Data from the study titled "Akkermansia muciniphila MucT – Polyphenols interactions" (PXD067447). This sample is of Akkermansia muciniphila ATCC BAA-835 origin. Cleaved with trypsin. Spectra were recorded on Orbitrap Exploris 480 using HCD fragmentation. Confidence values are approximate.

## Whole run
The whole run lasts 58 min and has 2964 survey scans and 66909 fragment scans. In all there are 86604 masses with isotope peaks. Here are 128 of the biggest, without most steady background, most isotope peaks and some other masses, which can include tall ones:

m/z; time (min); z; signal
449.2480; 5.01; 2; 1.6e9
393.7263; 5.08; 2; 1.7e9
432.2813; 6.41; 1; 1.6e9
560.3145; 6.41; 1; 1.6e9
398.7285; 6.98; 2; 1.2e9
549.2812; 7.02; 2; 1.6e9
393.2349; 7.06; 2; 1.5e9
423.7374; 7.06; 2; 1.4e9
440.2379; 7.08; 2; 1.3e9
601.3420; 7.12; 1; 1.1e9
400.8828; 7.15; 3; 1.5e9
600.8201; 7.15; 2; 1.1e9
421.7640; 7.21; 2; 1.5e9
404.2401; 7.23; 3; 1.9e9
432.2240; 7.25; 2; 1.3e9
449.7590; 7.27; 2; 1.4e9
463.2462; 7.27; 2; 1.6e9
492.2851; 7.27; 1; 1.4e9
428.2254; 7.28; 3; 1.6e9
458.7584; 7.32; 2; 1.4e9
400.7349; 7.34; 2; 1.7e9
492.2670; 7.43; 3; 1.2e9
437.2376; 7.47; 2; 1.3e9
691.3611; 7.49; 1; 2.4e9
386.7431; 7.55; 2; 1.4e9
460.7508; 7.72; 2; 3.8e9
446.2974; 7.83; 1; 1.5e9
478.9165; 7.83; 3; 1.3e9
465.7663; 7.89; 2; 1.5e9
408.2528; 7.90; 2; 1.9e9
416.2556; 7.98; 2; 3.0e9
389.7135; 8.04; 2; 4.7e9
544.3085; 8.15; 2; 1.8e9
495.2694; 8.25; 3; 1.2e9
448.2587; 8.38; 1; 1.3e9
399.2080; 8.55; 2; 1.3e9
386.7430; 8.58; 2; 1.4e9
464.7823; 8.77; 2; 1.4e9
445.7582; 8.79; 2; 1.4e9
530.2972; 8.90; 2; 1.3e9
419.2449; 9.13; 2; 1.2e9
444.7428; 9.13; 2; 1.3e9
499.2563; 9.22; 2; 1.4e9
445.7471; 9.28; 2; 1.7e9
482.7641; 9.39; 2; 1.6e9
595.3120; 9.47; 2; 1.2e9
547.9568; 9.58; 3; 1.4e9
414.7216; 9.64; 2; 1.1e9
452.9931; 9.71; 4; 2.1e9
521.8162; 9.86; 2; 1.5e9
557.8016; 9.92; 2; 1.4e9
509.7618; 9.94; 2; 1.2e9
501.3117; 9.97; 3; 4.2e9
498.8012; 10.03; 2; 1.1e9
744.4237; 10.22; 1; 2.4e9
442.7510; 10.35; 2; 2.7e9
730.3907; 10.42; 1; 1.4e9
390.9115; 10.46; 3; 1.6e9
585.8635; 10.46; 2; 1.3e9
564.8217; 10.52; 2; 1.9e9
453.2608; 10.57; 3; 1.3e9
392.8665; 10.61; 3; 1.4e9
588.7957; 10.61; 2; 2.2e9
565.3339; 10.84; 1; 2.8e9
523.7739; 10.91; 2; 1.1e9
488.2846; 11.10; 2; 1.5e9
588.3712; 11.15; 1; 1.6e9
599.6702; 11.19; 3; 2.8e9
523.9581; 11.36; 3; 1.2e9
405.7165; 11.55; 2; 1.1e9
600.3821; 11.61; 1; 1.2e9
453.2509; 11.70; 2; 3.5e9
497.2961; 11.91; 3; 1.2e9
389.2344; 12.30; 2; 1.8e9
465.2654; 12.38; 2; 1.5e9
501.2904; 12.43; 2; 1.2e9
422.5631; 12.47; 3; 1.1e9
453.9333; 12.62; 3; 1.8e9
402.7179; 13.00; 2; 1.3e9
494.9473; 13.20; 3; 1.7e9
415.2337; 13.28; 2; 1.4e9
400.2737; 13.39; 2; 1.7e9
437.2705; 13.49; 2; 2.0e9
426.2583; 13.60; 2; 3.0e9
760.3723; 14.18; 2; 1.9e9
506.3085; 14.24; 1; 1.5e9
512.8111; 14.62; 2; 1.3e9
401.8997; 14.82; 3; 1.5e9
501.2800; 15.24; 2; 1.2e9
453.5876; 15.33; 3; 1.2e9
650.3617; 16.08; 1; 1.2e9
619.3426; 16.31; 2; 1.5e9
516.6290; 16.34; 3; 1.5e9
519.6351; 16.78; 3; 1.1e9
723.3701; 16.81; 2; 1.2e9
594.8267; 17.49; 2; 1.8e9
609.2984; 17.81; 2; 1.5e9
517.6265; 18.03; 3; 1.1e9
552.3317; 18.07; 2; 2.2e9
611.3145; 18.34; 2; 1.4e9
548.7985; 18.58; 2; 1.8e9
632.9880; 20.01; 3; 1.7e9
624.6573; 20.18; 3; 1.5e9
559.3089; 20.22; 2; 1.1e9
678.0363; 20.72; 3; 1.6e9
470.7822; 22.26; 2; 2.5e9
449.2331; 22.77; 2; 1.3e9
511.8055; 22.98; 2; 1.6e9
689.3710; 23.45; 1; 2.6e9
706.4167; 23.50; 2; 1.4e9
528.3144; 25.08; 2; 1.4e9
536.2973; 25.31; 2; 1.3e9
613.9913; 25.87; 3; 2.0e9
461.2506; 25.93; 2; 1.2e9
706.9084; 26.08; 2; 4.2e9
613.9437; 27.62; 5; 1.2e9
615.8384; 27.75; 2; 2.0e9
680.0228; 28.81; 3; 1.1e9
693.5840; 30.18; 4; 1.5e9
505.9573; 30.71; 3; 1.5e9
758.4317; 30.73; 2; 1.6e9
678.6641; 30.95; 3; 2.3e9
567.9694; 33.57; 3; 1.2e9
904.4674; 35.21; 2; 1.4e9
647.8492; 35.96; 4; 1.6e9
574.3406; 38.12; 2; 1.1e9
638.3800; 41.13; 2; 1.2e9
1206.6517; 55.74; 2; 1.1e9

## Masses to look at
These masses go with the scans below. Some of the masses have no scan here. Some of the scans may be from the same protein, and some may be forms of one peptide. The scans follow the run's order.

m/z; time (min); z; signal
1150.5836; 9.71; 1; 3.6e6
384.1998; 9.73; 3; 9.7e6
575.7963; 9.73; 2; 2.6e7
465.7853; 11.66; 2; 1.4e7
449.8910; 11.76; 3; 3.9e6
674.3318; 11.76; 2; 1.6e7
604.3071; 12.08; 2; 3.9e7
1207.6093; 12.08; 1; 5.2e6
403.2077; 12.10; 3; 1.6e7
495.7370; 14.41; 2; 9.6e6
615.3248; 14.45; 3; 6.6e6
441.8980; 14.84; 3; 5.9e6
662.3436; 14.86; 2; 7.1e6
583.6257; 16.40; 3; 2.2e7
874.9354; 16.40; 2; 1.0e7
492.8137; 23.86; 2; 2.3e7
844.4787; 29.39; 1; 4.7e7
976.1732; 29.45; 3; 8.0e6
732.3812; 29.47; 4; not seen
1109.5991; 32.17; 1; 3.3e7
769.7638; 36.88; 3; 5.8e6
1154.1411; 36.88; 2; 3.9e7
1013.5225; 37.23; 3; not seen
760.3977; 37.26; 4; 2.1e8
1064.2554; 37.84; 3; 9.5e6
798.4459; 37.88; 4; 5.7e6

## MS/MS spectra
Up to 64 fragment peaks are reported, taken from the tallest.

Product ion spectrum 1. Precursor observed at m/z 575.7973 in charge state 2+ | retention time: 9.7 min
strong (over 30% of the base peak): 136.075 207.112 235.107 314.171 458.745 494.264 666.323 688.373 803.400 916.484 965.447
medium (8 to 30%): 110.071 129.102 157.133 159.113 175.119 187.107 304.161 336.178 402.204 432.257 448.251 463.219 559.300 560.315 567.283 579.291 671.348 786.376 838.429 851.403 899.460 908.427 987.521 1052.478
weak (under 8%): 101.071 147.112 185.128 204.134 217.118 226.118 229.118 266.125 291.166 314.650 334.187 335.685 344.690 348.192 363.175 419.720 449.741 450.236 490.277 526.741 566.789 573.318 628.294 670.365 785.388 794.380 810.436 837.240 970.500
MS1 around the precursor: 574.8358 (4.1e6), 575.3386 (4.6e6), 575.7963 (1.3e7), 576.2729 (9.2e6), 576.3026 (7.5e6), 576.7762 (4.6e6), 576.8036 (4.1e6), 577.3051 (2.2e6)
Fragment assignments: y1+ at 175.119 | y2+ at 304.161 | y3+ at 432.257 | y4+ at 560.315 | y5+ at 688.373 | y5++ at 344.690 | y6+ at 803.400 | y6++ at 402.204 | y7+ at 916.484 | y7++ at 458.745 | y8+ at 987.521 | y8++ at 494.264 | b2+ at 235.107 | b3+ at 348.192 | b4+ at 463.219 | y5-H2O+ at 670.365 | y5-NH3+ at 671.348 | y5-H2O++ at 335.685 | y5-NH3++ at 336.178 | y6-H2O+ at 785.388 | y6-NH3+ at 786.376 | y7-NH3+ at 899.460 | y7-H2O++ at 449.741 | y7-NH3++ at 450.236 | y8-NH3+ at 970.500 | a2+ at 207.112 | prec-H2O++ at 566.789 | prec-NH3++ at 567.283 | int. AL-CO at 157.133 | int. AL at 185.128 | int. LD at 229.118 | Imm-Q at 101.071 | Imm-Y at 136.075
Candidate: YALDQQKER
Probability: 0.99
Apparently also in the isolation window: VSGGGQSMSSVR (2+), giving b2+ at 187.107 | y4+ at 448.251 | y5+ at 579.291 | y6+ at 666.323 | y7+ at 794.380 | y8+ at 851.403 | y9+ at 908.427 | y10+ at 965.447 | y11+ at 1052.478

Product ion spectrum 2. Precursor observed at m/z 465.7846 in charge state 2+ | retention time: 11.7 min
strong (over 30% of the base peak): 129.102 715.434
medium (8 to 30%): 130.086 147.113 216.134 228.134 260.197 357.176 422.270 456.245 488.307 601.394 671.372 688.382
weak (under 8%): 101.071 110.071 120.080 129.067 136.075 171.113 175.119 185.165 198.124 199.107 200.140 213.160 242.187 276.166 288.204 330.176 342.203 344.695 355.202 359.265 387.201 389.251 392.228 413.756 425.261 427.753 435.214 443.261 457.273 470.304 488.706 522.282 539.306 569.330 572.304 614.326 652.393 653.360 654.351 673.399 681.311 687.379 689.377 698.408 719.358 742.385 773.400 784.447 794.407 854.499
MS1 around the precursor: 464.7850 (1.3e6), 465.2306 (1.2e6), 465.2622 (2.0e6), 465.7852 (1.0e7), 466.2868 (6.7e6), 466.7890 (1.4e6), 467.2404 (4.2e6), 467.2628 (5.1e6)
Fragment assignments: y1+ at 147.113 | y2+ at 260.197 | y3+ at 359.265 | y4+ at 488.307 | y5+ at 601.394 | y6+ at 715.434 | y7++ at 422.270 | b2+ at 216.134 | b3+ at 330.176 | b4+ at 443.261 | b5+ at 572.304 | b6+ at 671.372 | y1-H2O+ at 129.102 | y1-NH3+ at 130.086 | y2-H2O+ at 242.187 | y6-NH3+ at 698.408 | y7-NH3++ at 413.756 | b2-H2O+ at 198.124 | b2-NH3+ at 199.107 | b6-H2O+ at 653.360 | b6-NH3+ at 654.351 | prec-NH3++ at 457.273 | int. VL-CO at 185.165 | int. NL-CO at 200.140 | int. VL at 213.160 | int. NL at 228.134 | int. LEV at 342.203 | int. NLE at 357.176 | int. NLEV at 456.245
Candidate: SKNLEVLK
Probability: 0.99

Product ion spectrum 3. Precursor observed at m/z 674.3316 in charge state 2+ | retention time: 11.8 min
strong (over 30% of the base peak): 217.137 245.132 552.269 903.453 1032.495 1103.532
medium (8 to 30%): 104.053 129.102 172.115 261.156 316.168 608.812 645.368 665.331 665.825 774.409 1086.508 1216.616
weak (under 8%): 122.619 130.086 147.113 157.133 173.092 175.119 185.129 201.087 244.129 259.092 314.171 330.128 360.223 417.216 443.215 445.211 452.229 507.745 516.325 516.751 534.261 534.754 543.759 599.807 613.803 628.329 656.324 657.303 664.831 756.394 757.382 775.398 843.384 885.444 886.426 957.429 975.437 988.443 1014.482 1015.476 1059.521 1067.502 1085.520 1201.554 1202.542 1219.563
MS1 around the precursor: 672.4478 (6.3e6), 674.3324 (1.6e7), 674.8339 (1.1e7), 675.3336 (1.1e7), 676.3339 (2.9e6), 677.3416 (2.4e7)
Fragment assignments: y1+ at 147.113 | y2+ at 261.156 | y3+ at 360.223 | y4+ at 516.325 | y5+ at 645.368 | y6+ at 774.409 | y7+ at 903.453 | y7++ at 452.229 | y8+ at 1032.495 | y8++ at 516.751 | y9+ at 1103.532 | y9++ at 552.269 | y10+ at 1216.616 | y10++ at 608.812 | b2+ at 245.132 | b3+ at 316.168 | b4+ at 445.211 | b8+ at 988.443 | b10+ at 1201.554 | y1-H2O+ at 129.102 | y1-NH3+ at 130.086 | y2-NH3+ at 244.129 | y6-H2O+ at 756.394 | y6-NH3+ at 757.382 | y7-H2O+ at 885.444 | y7-NH3+ at 886.426 | y8-H2O+ at 1014.482 | y8-NH3+ at 1015.476 | y8-H2O++ at 507.745 | y9-H2O+ at 1085.520 | y9-NH3+ at 1086.508 | y9-NH3++ at 543.759 | y10-H2O++ at 599.807 | a2+ at 217.137 | a4+ at 417.216 | prec-H2O++ at 665.331 | prec-NH3++ at 665.825 | int. LA-CO at 157.133 | int. AE-CO at 173.092 | int. LA at 185.129 | int. AE at 201.087 | int. EE at 259.092 | int. LAE at 314.171 | int. AEE at 330.128 | int. LAEE at 443.215 | Imm-M at 104.053
Candidate: MLAEEEERVNK
Probability: 0.99

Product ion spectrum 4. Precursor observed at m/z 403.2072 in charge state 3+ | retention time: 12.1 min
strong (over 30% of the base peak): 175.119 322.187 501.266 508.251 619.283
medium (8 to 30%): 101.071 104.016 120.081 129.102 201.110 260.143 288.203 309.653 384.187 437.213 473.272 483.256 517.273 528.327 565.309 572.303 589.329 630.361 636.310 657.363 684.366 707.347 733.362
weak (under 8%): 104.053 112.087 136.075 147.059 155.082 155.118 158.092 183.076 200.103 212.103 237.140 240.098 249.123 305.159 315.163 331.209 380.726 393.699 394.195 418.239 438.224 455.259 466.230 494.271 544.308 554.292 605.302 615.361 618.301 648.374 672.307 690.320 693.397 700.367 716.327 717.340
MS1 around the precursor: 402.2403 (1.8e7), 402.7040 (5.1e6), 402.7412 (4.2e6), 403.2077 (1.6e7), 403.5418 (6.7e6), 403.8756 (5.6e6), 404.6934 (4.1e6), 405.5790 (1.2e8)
Fragment assignments: y1+ at 175.119 | y2+ at 322.187 | y3+ at 437.213 | y4+ at 508.251 | y5+ at 636.310 | y6+ at 707.347 | b3+ at 315.163 | b5+ at 501.266 | b6+ at 572.303 | b7+ at 700.367 | y1-NH3+ at 158.092 | y2-NH3+ at 305.159 | y5-H2O+ at 618.301 | y5-NH3+ at 619.283 | y5-H2O++ at 309.653 | y6-NH3+ at 690.320 | y8-H2O++ at 438.224 | b4-H2O+ at 384.187 | b5-H2O+ at 483.256 | b6-H2O+ at 554.292 | a5+ at 473.272 | a6+ at 544.308 | int. AQ at 200.103 | Imm-Q at 101.071 | Imm-R-NH3 at 112.087 | Imm-F at 120.081
Candidate: KGESVAQADFR
Probability: 0.99

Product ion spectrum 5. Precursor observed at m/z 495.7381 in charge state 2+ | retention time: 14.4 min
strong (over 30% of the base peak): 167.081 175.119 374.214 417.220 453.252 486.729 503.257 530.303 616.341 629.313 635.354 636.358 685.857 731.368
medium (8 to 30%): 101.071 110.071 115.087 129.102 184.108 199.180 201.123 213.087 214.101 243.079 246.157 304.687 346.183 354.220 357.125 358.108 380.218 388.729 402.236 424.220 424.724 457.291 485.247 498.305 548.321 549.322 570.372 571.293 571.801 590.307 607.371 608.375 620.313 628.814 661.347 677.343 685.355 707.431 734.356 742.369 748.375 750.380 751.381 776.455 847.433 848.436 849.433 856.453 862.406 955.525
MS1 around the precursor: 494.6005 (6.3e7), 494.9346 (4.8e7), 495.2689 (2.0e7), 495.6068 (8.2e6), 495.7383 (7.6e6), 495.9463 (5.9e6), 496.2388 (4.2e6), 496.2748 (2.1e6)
Fragment assignments: y1+ at 175.119 | y2+ at 246.157 | y3+ at 374.214 | y4+ at 503.257 | y5+ at 616.341 | y6+ at 731.368 | y7+ at 862.406 | y4-H2O+ at 485.247 | b2-NH3+ at 243.079 | b3-H2O+ at 357.125 | b3-NH3+ at 358.108 | a1+ at 101.071 | prec-H2O++ at 486.729
Candidate: QMDLEQAR
Probability: 0.99
Apparently also in the isolation window: LIDRHPDSPLYR (3+), giving b4+ at 498.305 | y4+ at 548.321 | y5+ at 635.354 | y6+ at 750.380 | y7+ at 847.433

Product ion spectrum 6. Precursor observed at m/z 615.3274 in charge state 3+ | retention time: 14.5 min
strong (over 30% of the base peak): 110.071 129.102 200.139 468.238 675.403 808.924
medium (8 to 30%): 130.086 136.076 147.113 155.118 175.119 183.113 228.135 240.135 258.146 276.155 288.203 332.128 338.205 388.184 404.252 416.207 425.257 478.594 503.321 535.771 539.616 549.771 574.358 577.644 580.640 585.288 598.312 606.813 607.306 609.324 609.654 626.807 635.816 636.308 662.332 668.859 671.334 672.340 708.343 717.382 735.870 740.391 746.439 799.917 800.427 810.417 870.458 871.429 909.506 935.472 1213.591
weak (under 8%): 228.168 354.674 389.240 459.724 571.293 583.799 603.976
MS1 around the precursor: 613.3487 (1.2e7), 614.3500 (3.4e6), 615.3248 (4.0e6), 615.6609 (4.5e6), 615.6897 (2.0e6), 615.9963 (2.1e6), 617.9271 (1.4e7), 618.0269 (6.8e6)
Fragment assignments: y1+ at 147.113 | y2+ at 276.155 | y3+ at 404.252 | y4+ at 503.321 | y5+ at 574.358 | y6+ at 675.403 | y6++ at 338.205 | y7+ at 746.439 | y8+ at 909.506 | y13++ at 740.391 | y14++ at 808.924 | y14+++ at 539.616 | b2+ at 228.135 | b8+ at 935.472 | b8++ at 468.238 | b9++ at 549.771 | b10++ at 585.288 | b11++ at 635.816 | b12++ at 671.334 | y1-H2O+ at 129.102 | y1-NH3+ at 130.086 | y2-H2O+ at 258.146 | y14-H2O++ at 799.917 | b8-NH3++ at 459.724 | b11-H2O++ at 626.807 | a2+ at 200.139 | prec-H2O+++ at 609.324 | prec-NH3+++ at 609.654 | Imm-H at 110.071 | Imm-Y at 136.076
Candidate: NIHRLGEDYATAVKEK
Probability: 0.99

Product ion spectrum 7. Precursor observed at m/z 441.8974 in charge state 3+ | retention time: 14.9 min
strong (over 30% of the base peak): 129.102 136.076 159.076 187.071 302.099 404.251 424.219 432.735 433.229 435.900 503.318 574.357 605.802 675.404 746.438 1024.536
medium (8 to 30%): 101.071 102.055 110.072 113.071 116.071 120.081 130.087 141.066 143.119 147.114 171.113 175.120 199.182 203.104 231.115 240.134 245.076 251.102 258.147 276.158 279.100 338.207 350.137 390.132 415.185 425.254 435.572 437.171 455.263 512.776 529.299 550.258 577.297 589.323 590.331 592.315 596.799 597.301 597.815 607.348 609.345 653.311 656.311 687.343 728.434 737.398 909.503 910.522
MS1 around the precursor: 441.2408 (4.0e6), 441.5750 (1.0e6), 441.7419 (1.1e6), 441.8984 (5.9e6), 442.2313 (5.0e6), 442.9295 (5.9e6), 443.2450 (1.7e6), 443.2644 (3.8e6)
Against scan 6, this peptide measures about 520.29 Da lighter. The peaks in common include that scan's y2+, y3+, y4+, y5+, y6+, y6++, y7+ and y8+. Shifted by that mass: scan 6's b8+ to 415.185 (b4+ here).
Fragment assignments: y1+ at 147.114 | y2+ at 276.158 | y3+ at 404.251 | y4+ at 503.318 | y5+ at 574.357 | y6+ at 675.404 | y6++ at 338.207 | y7+ at 746.438 | y8+ at 909.503 | y8++ at 455.263 | y9+ at 1024.536 | y9++ at 512.776 | y10++ at 577.297 | y11++ at 605.802 | b2+ at 171.113 | b4+ at 415.185 | y1-H2O+ at 129.102 | y1-NH3+ at 130.087 | y2-H2O+ at 258.147 | y7-H2O+ at 728.434 | y11-H2O++ at 596.799 | a2+ at 143.119 | prec-H2O+++ at 435.900 | int. GE-CO at 159.076 | int. GE at 187.071 | int. ED at 245.076 | int. DY-CO at 251.102 | int. DY at 279.100 | int. GED at 302.099 | int. DYA at 350.137 | Imm-E at 102.055 | Imm-Y at 136.076 | y11-H2O++ isotope at 597.301
Candidate: LGEDYATAVKEK
Probability: 0.99

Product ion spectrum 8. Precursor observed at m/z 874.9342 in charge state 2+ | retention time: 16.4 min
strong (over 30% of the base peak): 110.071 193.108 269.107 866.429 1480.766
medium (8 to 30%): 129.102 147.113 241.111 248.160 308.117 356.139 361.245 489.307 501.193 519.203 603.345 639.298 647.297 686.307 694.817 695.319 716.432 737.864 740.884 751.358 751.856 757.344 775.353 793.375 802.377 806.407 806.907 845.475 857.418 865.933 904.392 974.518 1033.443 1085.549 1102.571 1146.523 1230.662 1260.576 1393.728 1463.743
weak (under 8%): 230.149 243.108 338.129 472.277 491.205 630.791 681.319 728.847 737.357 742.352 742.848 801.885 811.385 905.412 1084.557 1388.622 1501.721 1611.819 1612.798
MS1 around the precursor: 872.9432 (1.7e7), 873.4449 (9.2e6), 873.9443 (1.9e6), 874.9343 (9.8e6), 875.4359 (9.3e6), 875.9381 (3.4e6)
Fragment assignments: y1+ at 147.113 | y2+ at 248.160 | y3+ at 361.245 | y4+ at 489.307 | y5+ at 603.345 | y6+ at 716.432 | y7+ at 845.475 | y8+ at 974.518 | y9+ at 1102.571 | y10+ at 1230.662 | y11+ at 1393.728 | y12+ at 1480.766 | y12++ at 740.884 | y13+ at 1611.819 | y13++ at 806.407 | b2+ at 269.107 | b3+ at 356.139 | b4+ at 519.203 | b5+ at 647.297 | b6+ at 775.353 | b7+ at 904.392 | b8+ at 1033.443 | b9+ at 1146.523 | b10+ at 1260.576 | b10++ at 630.791 | b11+ at 1388.622 | b11++ at 694.817 | b12+ at 1501.721 | b12++ at 751.358 | b13++ at 801.885 | y1-H2O+ at 129.102 | y2-H2O+ at 230.149 | y4-NH3+ at 472.277 | y9-H2O+ at 1084.557 | y9-NH3+ at 1085.549 | y12-NH3+ at 1463.743 | b3-H2O+ at 338.129 | b4-H2O+ at 501.193 | b6-H2O+ at 757.344 | b11-NH3++ at 686.307 | b12-H2O++ at 742.352 | b12-NH3++ at 742.848 | b13-NH3++ at 793.375 | a2+ at 241.111 | a4+ at 491.205 | prec-H2O++ at 865.933 | prec-NH3++ at 866.429 | int. NQ at 243.108 | Imm-H at 110.071 | b11++ isotope at 695.319 | b12++ isotope at 751.856 | y13++ isotope at 806.907
Candidate: HMSYKQEELNQLTK
Probability: 0.99

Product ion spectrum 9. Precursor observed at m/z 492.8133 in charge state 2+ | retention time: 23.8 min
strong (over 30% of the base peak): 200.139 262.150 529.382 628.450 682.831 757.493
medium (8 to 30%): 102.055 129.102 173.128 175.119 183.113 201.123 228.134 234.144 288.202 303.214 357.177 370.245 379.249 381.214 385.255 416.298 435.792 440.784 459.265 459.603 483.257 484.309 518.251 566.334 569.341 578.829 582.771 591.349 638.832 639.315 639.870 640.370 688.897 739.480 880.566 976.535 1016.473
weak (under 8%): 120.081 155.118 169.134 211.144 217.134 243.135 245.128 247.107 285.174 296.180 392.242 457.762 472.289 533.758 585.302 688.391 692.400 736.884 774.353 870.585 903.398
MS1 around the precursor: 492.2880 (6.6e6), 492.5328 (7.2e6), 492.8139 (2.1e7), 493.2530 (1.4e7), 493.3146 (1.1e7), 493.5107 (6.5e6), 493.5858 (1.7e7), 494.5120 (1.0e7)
Fragment assignments: y1+ at 175.119 | y2+ at 288.202 | y3+ at 416.298 | y4+ at 529.382 | y5+ at 628.450 | y6+ at 757.493 | y6++ at 379.249 | y7+ at 870.585 | y7++ at 435.792 | b2+ at 228.134 | b3+ at 357.177 | y6-H2O+ at 739.480 | y6-H2O++ at 370.245 | a2+ at 200.139 | int. LE at 243.135 | Imm-E at 102.055
Candidate: NLEVLKLR
Probability: 0.99

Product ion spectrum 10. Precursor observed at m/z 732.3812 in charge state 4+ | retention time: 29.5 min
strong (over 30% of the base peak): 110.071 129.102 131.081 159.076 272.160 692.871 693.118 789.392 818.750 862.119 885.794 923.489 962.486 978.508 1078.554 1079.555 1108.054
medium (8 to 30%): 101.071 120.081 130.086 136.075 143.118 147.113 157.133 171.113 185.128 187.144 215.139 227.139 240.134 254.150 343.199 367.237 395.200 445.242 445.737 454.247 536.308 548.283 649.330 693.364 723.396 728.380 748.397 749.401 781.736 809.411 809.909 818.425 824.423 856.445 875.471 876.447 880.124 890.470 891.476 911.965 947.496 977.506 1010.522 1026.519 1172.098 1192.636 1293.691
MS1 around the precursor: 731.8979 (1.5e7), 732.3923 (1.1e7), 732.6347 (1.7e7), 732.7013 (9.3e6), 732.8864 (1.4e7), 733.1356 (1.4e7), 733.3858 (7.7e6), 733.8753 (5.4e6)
Fragment assignments: y1+ at 147.113 | y4+ at 536.308 | y7++ at 454.247 | y14++ at 876.447 | y15++ at 911.965 | y16++ at 962.486 | y17++ at 1026.519 | y18++ at 1108.054 | y19++ at 1172.098 | y19+++ at 781.736 | y20+++ at 824.423 | y21+++ at 862.119 | y22+++ at 885.794 | y23+++ at 923.489 | y23++++ at 692.871 | b2+ at 159.076 | b3+ at 272.160 | b4+ at 343.199 | b18++ at 1010.522 | y1-H2O+ at 129.102 | y1-NH3+ at 130.086 | y7-NH3+ at 890.470 | y7-H2O++ at 445.242 | y7-NH3++ at 445.737 | b3-H2O+ at 254.150 | a2+ at 131.081 | int. AL-CO at 157.133 | int. AL at 185.128 | int. LT-CO at 187.144 | int. LT at 215.139 | Imm-Q at 101.071 | Imm-F at 120.081 | Imm-Y at 136.075 | y23++++ isotope at 693.118 | y23++++ 2nd isotope at 693.364
Candidate: SALALQKYQTALTRTEEDQKDFLEK
Probability: 0.90
Apparently also in the isolation window: GITITSAAVTTNWK (2+), giving b2+ at 171.113 | y4+ at 548.283 | y5+ at 649.330 | y6+ at 748.397 | y9+ at 977.506 | y10+ at 1078.554

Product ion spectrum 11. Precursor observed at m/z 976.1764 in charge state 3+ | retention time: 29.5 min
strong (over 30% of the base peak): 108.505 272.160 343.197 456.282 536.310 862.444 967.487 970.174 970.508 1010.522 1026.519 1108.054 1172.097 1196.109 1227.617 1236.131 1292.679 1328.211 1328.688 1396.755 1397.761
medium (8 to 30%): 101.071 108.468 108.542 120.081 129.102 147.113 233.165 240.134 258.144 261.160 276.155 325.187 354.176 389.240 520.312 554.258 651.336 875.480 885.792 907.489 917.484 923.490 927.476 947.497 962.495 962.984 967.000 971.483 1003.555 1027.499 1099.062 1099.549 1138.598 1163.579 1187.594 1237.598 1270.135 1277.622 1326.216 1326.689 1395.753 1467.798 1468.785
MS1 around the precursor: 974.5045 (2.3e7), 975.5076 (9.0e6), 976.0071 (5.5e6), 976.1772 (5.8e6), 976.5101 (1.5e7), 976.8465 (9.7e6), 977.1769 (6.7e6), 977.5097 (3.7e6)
The same neutral mass as scan 10, at another charge and at about the same time. Shared peaks include that scan's y1+, y4+, y16++, y17++, y18++, y19++, y22+++ and y23+++.
Fragment assignments: y1+ at 147.113 | y2+ at 276.155 | y3+ at 389.240 | y4+ at 536.310 | y5+ at 651.336 | y7+ at 907.489 | y16++ at 962.495 | y17++ at 1026.519 | y18++ at 1108.054 | y19++ at 1172.097 | y20++ at 1236.131 | y21++ at 1292.679 | y22+++ at 885.792 | y23+++ at 923.490 | b3+ at 272.160 | b4+ at 343.197 | b5+ at 456.282 | b9+ at 1003.555 | b18++ at 1010.522 | b20++ at 1138.598 | b21++ at 1196.109 | y1-H2O+ at 129.102 | y2-H2O+ at 258.144 | y18-NH3++ at 1099.549 | y19-NH3++ at 1163.579 | y20-NH3++ at 1227.617 | b4-H2O+ at 325.187 | b21-NH3++ at 1187.594 | prec-H2O+++ at 970.174 | prec-NH3+++ at 970.508 | int. FL-CO at 233.165 | int. FL at 261.160 | Imm-Q at 101.071 | Imm-F at 120.081
Candidate: SALALQKYQTALTRTEEDQKDFLEK
Probability: 0.99

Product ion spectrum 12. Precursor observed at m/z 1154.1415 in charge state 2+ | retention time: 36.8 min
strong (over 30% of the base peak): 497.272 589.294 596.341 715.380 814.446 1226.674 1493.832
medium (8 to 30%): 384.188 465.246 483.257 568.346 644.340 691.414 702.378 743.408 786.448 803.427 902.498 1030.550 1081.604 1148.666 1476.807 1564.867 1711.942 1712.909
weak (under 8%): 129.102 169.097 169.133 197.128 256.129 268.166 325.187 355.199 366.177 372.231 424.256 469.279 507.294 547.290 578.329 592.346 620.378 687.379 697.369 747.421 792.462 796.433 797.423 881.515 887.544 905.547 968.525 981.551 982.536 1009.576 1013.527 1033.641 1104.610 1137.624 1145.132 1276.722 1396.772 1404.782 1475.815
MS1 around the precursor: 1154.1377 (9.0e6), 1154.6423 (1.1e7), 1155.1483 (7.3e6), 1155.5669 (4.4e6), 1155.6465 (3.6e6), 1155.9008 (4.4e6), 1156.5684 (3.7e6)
Fragment assignments: y5+ at 589.294 | y6+ at 702.378 | y7+ at 803.427 | y8+ at 902.498 | y9+ at 1030.550 | y11+ at 1226.674 | y13+ at 1396.772 | y14+ at 1493.832 | y14++ at 747.421 | y15+ at 1564.867 | y16+ at 1711.942 | y21++ at 1104.610 | b2+ at 197.128 | b3+ at 268.166 | b4+ at 355.199 | b5+ at 483.257 | b6+ at 596.341 | b7+ at 743.408 | b8+ at 814.446 | b10+ at 968.525 | b11+ at 1081.604 | b19++ at 981.551 | y9-NH3+ at 1013.527 | y14-H2O+ at 1475.815 | y14-NH3+ at 1476.807 | b5-H2O+ at 465.246 | b6-H2O+ at 578.329 | b8-H2O+ at 796.433 | b8-NH3+ at 797.423 | a2+ at 169.133 | a6+ at 568.346 | a8+ at 786.448 | prec-H2O++ at 1145.132 | int. PA at 169.097 | int. PAS at 256.129 | int. PVQ at 325.187 | int. PASQ at 384.188 | int. PVQV at 424.256 | int. PASQI at 497.272 | int. PGLPVQ at 592.346 | int. PASQIF at 644.340
Candidate: VPASQIFAPGLPVQVTIKDQQA
Probability: 0.99

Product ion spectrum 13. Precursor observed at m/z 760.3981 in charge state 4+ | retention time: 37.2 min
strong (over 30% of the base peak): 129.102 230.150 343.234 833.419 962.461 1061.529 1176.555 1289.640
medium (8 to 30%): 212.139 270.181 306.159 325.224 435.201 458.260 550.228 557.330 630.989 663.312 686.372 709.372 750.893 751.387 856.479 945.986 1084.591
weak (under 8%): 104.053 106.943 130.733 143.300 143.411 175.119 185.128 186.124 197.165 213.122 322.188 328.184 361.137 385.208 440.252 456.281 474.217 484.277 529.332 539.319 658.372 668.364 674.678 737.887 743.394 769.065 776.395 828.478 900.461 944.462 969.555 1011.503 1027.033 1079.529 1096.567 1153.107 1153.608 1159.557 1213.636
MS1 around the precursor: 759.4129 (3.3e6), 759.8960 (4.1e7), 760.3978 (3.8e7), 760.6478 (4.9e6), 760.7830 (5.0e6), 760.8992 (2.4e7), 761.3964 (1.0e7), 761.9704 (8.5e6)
Fragment assignments: y1+ at 175.119 | y2+ at 322.188 | y10+ at 1079.529 | y12++ at 668.364 | y16++ at 833.419 | y18++ at 945.986 | y18+++ at 630.989 | y19++ at 1011.503 | y19+++ at 674.678 | y21++ at 1096.567 | y22++ at 1153.107 | y22+++ at 769.065 | b4+ at 361.137 | b5+ at 474.217 | y13-NH3++ at 709.372 | Imm-M at 104.053 | y22++ isotope at 1153.608
Candidate: GTSDIFLLGIMPQGSSVKKGESVAQADFR
Probability: 0.90
Apparently also in the isolation window: TKLDVEGILDEMR (2+), giving b2+ at 230.150 | y2+ at 306.159 | b3+ at 343.234 | y3+ at 435.201 | b4+ at 458.260 | y4+ at 550.228 | b5+ at 557.330 | y5+ at 663.312 | b6+ at 686.372 | b7+ at 743.394 | y6+ at 776.395 | b8+ at 856.479 | y8+ at 962.461 | b9+ at 969.555 | y9+ at 1061.529 | b10+ at 1084.591 | y10+ at 1176.555 | b11+ at 1213.636 | y11+ at 1289.640

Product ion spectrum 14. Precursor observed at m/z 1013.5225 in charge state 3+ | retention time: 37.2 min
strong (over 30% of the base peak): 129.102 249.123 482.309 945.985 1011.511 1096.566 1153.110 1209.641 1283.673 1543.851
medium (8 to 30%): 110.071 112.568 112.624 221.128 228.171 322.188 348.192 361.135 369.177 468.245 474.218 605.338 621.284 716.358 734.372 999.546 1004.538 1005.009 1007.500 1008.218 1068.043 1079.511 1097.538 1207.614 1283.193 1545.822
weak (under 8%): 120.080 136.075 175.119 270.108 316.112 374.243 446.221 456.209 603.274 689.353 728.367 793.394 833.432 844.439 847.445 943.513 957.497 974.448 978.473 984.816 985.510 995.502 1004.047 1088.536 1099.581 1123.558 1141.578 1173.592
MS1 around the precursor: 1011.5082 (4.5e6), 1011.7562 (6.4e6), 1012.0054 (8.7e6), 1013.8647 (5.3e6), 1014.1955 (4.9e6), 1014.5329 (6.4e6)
The same neutral mass as scan 13, at another charge and at about the same time. Recurring here: scan 13's y1+, y2+, y10+, y16++, y18++, y19++, y21++ and y22++.
Fragment assignments: y1+ at 175.119 | y2+ at 322.188 | y10+ at 1079.511 | y11+ at 1207.614 | y16++ at 833.432 | y18++ at 945.985 | y19++ at 1011.511 | y20++ at 1068.043 | y21++ at 1096.566 | y22++ at 1153.110 | y23++ at 1209.641 | y24++ at 1283.193 | b4+ at 361.135 | b5+ at 474.218 | b6+ at 621.284 | b7+ at 734.372 | b8+ at 847.445 | b5-H2O+ at 456.209 | b6-H2O+ at 603.274 | b7-H2O+ at 716.358 | b10-H2O+ at 999.546 | a5+ at 446.221 | int. VK at 228.171 | int. IFL at 374.243 | Imm-F at 120.080
Candidate: GTSDIFLLGIMPQGSSVKKGESVAQADFR
Probability: 0.90

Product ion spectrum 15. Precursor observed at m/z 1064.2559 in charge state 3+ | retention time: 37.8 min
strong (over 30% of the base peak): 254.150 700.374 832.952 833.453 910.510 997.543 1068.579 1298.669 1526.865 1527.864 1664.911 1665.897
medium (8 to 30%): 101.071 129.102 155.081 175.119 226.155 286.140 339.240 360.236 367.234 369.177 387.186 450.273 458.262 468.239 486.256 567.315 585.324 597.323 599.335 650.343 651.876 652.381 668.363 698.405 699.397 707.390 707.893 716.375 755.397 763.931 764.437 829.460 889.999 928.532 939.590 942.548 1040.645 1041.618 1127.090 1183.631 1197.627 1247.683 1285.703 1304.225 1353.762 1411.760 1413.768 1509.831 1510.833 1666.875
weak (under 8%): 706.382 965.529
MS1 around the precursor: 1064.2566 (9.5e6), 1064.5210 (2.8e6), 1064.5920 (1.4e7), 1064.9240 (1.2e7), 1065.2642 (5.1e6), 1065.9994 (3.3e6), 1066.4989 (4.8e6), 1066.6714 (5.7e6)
Fragment assignments: y1+ at 175.119 | y3+ at 360.236 | y7+ at 700.374 | y9+ at 910.510 | y10+ at 997.543 | y11+ at 1068.579 | y12+ at 1197.627 | y13+ at 1298.669 | y14+ at 1411.760 | y14++ at 706.382 | y15+ at 1510.833 | y17+ at 1664.911 | y17++ at 832.952 | b3+ at 286.140 | b4+ at 387.186 | b5+ at 486.256 | b6+ at 585.324 | b7+ at 698.405 | b9+ at 939.590 | b10+ at 1040.645 | b12+ at 1285.703 | b13+ at 1413.768 | b13++ at 707.390 | b14+ at 1526.865 | b14++ at 763.931 | b4-H2O+ at 369.177 | b5-H2O+ at 468.239 | b6-H2O+ at 567.315 | b14-NH3+ at 1509.831 | a2+ at 129.102 | a5+ at 458.262 | int. PG at 155.081 | int. PGV at 254.150 | int. IPGV at 367.234 | int. PGVITE at 597.323 | Imm-Q at 101.071 | b13++ isotope at 707.893 | b14++ isotope at 764.437 | y17++ isotope at 833.453 | b14+ isotope at 1527.864
Candidate: VGETVVIKITNMQIPGVITEASPIPGADGKR
Probability: 0.99

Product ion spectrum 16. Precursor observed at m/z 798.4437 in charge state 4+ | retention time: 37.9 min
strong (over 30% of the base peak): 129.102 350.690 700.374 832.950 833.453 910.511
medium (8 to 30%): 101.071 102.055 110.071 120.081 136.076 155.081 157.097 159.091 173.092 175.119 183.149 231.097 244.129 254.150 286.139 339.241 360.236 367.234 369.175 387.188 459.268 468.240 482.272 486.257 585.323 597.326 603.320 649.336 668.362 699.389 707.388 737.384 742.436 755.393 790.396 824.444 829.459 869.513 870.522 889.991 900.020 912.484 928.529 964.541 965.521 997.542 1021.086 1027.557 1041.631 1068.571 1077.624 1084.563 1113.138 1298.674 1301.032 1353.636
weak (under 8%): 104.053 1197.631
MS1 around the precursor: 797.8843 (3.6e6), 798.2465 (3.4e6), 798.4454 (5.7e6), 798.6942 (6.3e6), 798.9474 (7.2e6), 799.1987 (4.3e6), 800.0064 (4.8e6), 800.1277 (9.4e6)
The same neutral mass as scan 15, at another charge and at about the same time. Shared peaks include that scan's y3+, y7+, y9+, y10+, y11+, y12+, y13+ and y17++.
Fragment assignments: y1+ at 175.119 | y3+ at 360.236 | y4+++ at 159.091 | y6+ at 603.320 | y7+ at 700.374 | y7++ at 350.690 | y9+ at 910.511 | y10+ at 997.542 | y11+ at 1068.571 | y12+ at 1197.631 | y13+ at 1298.674 | y17++ at 832.950 | b2+ at 157.097 | b3+ at 286.139 | b4+ at 387.188 | b5+ at 486.257 | b6+ at 585.323 | b13++ at 707.388 | y17-NH3++ at 824.444 | b4-H2O+ at 369.175 | b5-H2O+ at 468.240 | a2+ at 129.102 | int. PG at 155.081 | int. ET at 231.097 | int. PGV at 254.150 | int. IPGV at 367.234 | int. PGVITE at 597.326 | Imm-Q at 101.071 | Imm-E at 102.055 | Imm-M at 104.053 | y17++ isotope at 833.453
Candidate: VGETVVIKITNMQIPGVITEASPIPGADGKR
Probability: 0.99

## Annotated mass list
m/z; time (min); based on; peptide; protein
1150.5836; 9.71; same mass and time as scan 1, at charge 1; YALDQQKER; HlyD family efflux transporter periplasmic adaptor subunit (A0AAP8NRD1)
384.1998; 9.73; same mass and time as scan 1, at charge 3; YALDQQKER; HlyD family efflux transporter periplasmic adaptor subunit (A0AAP8NRD1)
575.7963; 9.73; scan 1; YALDQQKER; HlyD family efflux transporter periplasmic adaptor subunit (A0AAP8NRD1)
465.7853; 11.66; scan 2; SKNLEVLK; HlyD family efflux transporter periplasmic adaptor subunit (A0AAP8NRD1)
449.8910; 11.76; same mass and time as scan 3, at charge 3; MLAEEEERVNK; HlyD family efflux transporter periplasmic adaptor subunit (A0AAP8NRD1)
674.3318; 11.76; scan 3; MLAEEEERVNK; HlyD family efflux transporter periplasmic adaptor subunit (A0AAP8NRD1)
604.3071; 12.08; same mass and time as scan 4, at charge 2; KGESVAQADFR; HlyD family efflux transporter periplasmic adaptor subunit (A0AAP8NRD1)
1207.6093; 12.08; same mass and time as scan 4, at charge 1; KGESVAQADFR; HlyD family efflux transporter periplasmic adaptor subunit (A0AAP8NRD1)
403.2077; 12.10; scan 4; KGESVAQADFR; HlyD family efflux transporter periplasmic adaptor subunit (A0AAP8NRD1)
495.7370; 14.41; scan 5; QMDLEQAR; HlyD family efflux transporter periplasmic adaptor subunit (A0AAP8NRD1)
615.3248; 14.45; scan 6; NIHRLGEDYATAVKEK; HlyD family efflux transporter periplasmic adaptor subunit (A0AAP8NRD1)
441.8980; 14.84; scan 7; LGEDYATAVKEK; HlyD family efflux transporter periplasmic adaptor subunit (A0AAP8NRD1)
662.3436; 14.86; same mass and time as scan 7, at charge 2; LGEDYATAVKEK; HlyD family efflux transporter periplasmic adaptor subunit (A0AAP8NRD1)
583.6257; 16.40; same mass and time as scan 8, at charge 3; HMSYKQEELNQLTK; HlyD family efflux transporter periplasmic adaptor subunit (A0AAP8NRD1)
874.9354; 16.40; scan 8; HMSYKQEELNQLTK; HlyD family efflux transporter periplasmic adaptor subunit (A0AAP8NRD1)
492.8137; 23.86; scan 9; NLEVLKLR; HlyD family efflux transporter periplasmic adaptor subunit (A0AAP8NRD1)
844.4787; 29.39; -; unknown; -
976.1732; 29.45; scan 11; SALALQKYQTALTRTEEDQKDFLEK; HlyD family efflux transporter periplasmic adaptor subunit (A0AAP8NRD1)
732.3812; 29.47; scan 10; SALALQKYQTALTRTEEDQKDFLEK; HlyD family efflux transporter periplasmic adaptor subunit (A0AAP8NRD1)
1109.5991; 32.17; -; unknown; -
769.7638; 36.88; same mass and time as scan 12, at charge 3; VPASQIFAPGLPVQVTIKDQQA; HlyD family efflux transporter periplasmic adaptor subunit (A0AAP8NRD1)
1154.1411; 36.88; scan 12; VPASQIFAPGLPVQVTIKDQQA; HlyD family efflux transporter periplasmic adaptor subunit (A0AAP8NRD1)
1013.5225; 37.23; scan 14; GTSDIFLLGIMPQGSSVKKGESVAQADFR; HlyD family efflux transporter periplasmic adaptor subunit (A0AAP8NRD1)
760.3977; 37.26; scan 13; GTSDIFLLGIMPQGSSVKKGESVAQADFR; HlyD family efflux transporter periplasmic adaptor subunit (A0AAP8NRD1)
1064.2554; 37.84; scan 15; VGETVVIKITNMQIPGVITEASPIPGADGKR; HlyD family efflux transporter periplasmic adaptor subunit (A0AAP8NRD1)
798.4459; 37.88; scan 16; VGETVVIKITNMQIPGVITEASPIPGADGKR; HlyD family efflux transporter periplasmic adaptor subunit (A0AAP8NRD1)

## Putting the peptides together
- Scans 1, 2, 3, 4, 5, 6, 7, 8, 9, 10, 11, 12, 13, 14, 15 and 16: 13 peptides of HlyD family efflux transporter periplasmic adaptor subunit (CXU09_06920, A0AAP8NRD1). These scans cover residues 46-74, 89-132, 137-147, 151-164, 208-231, 335-365 and 373-394 of its 394 residues.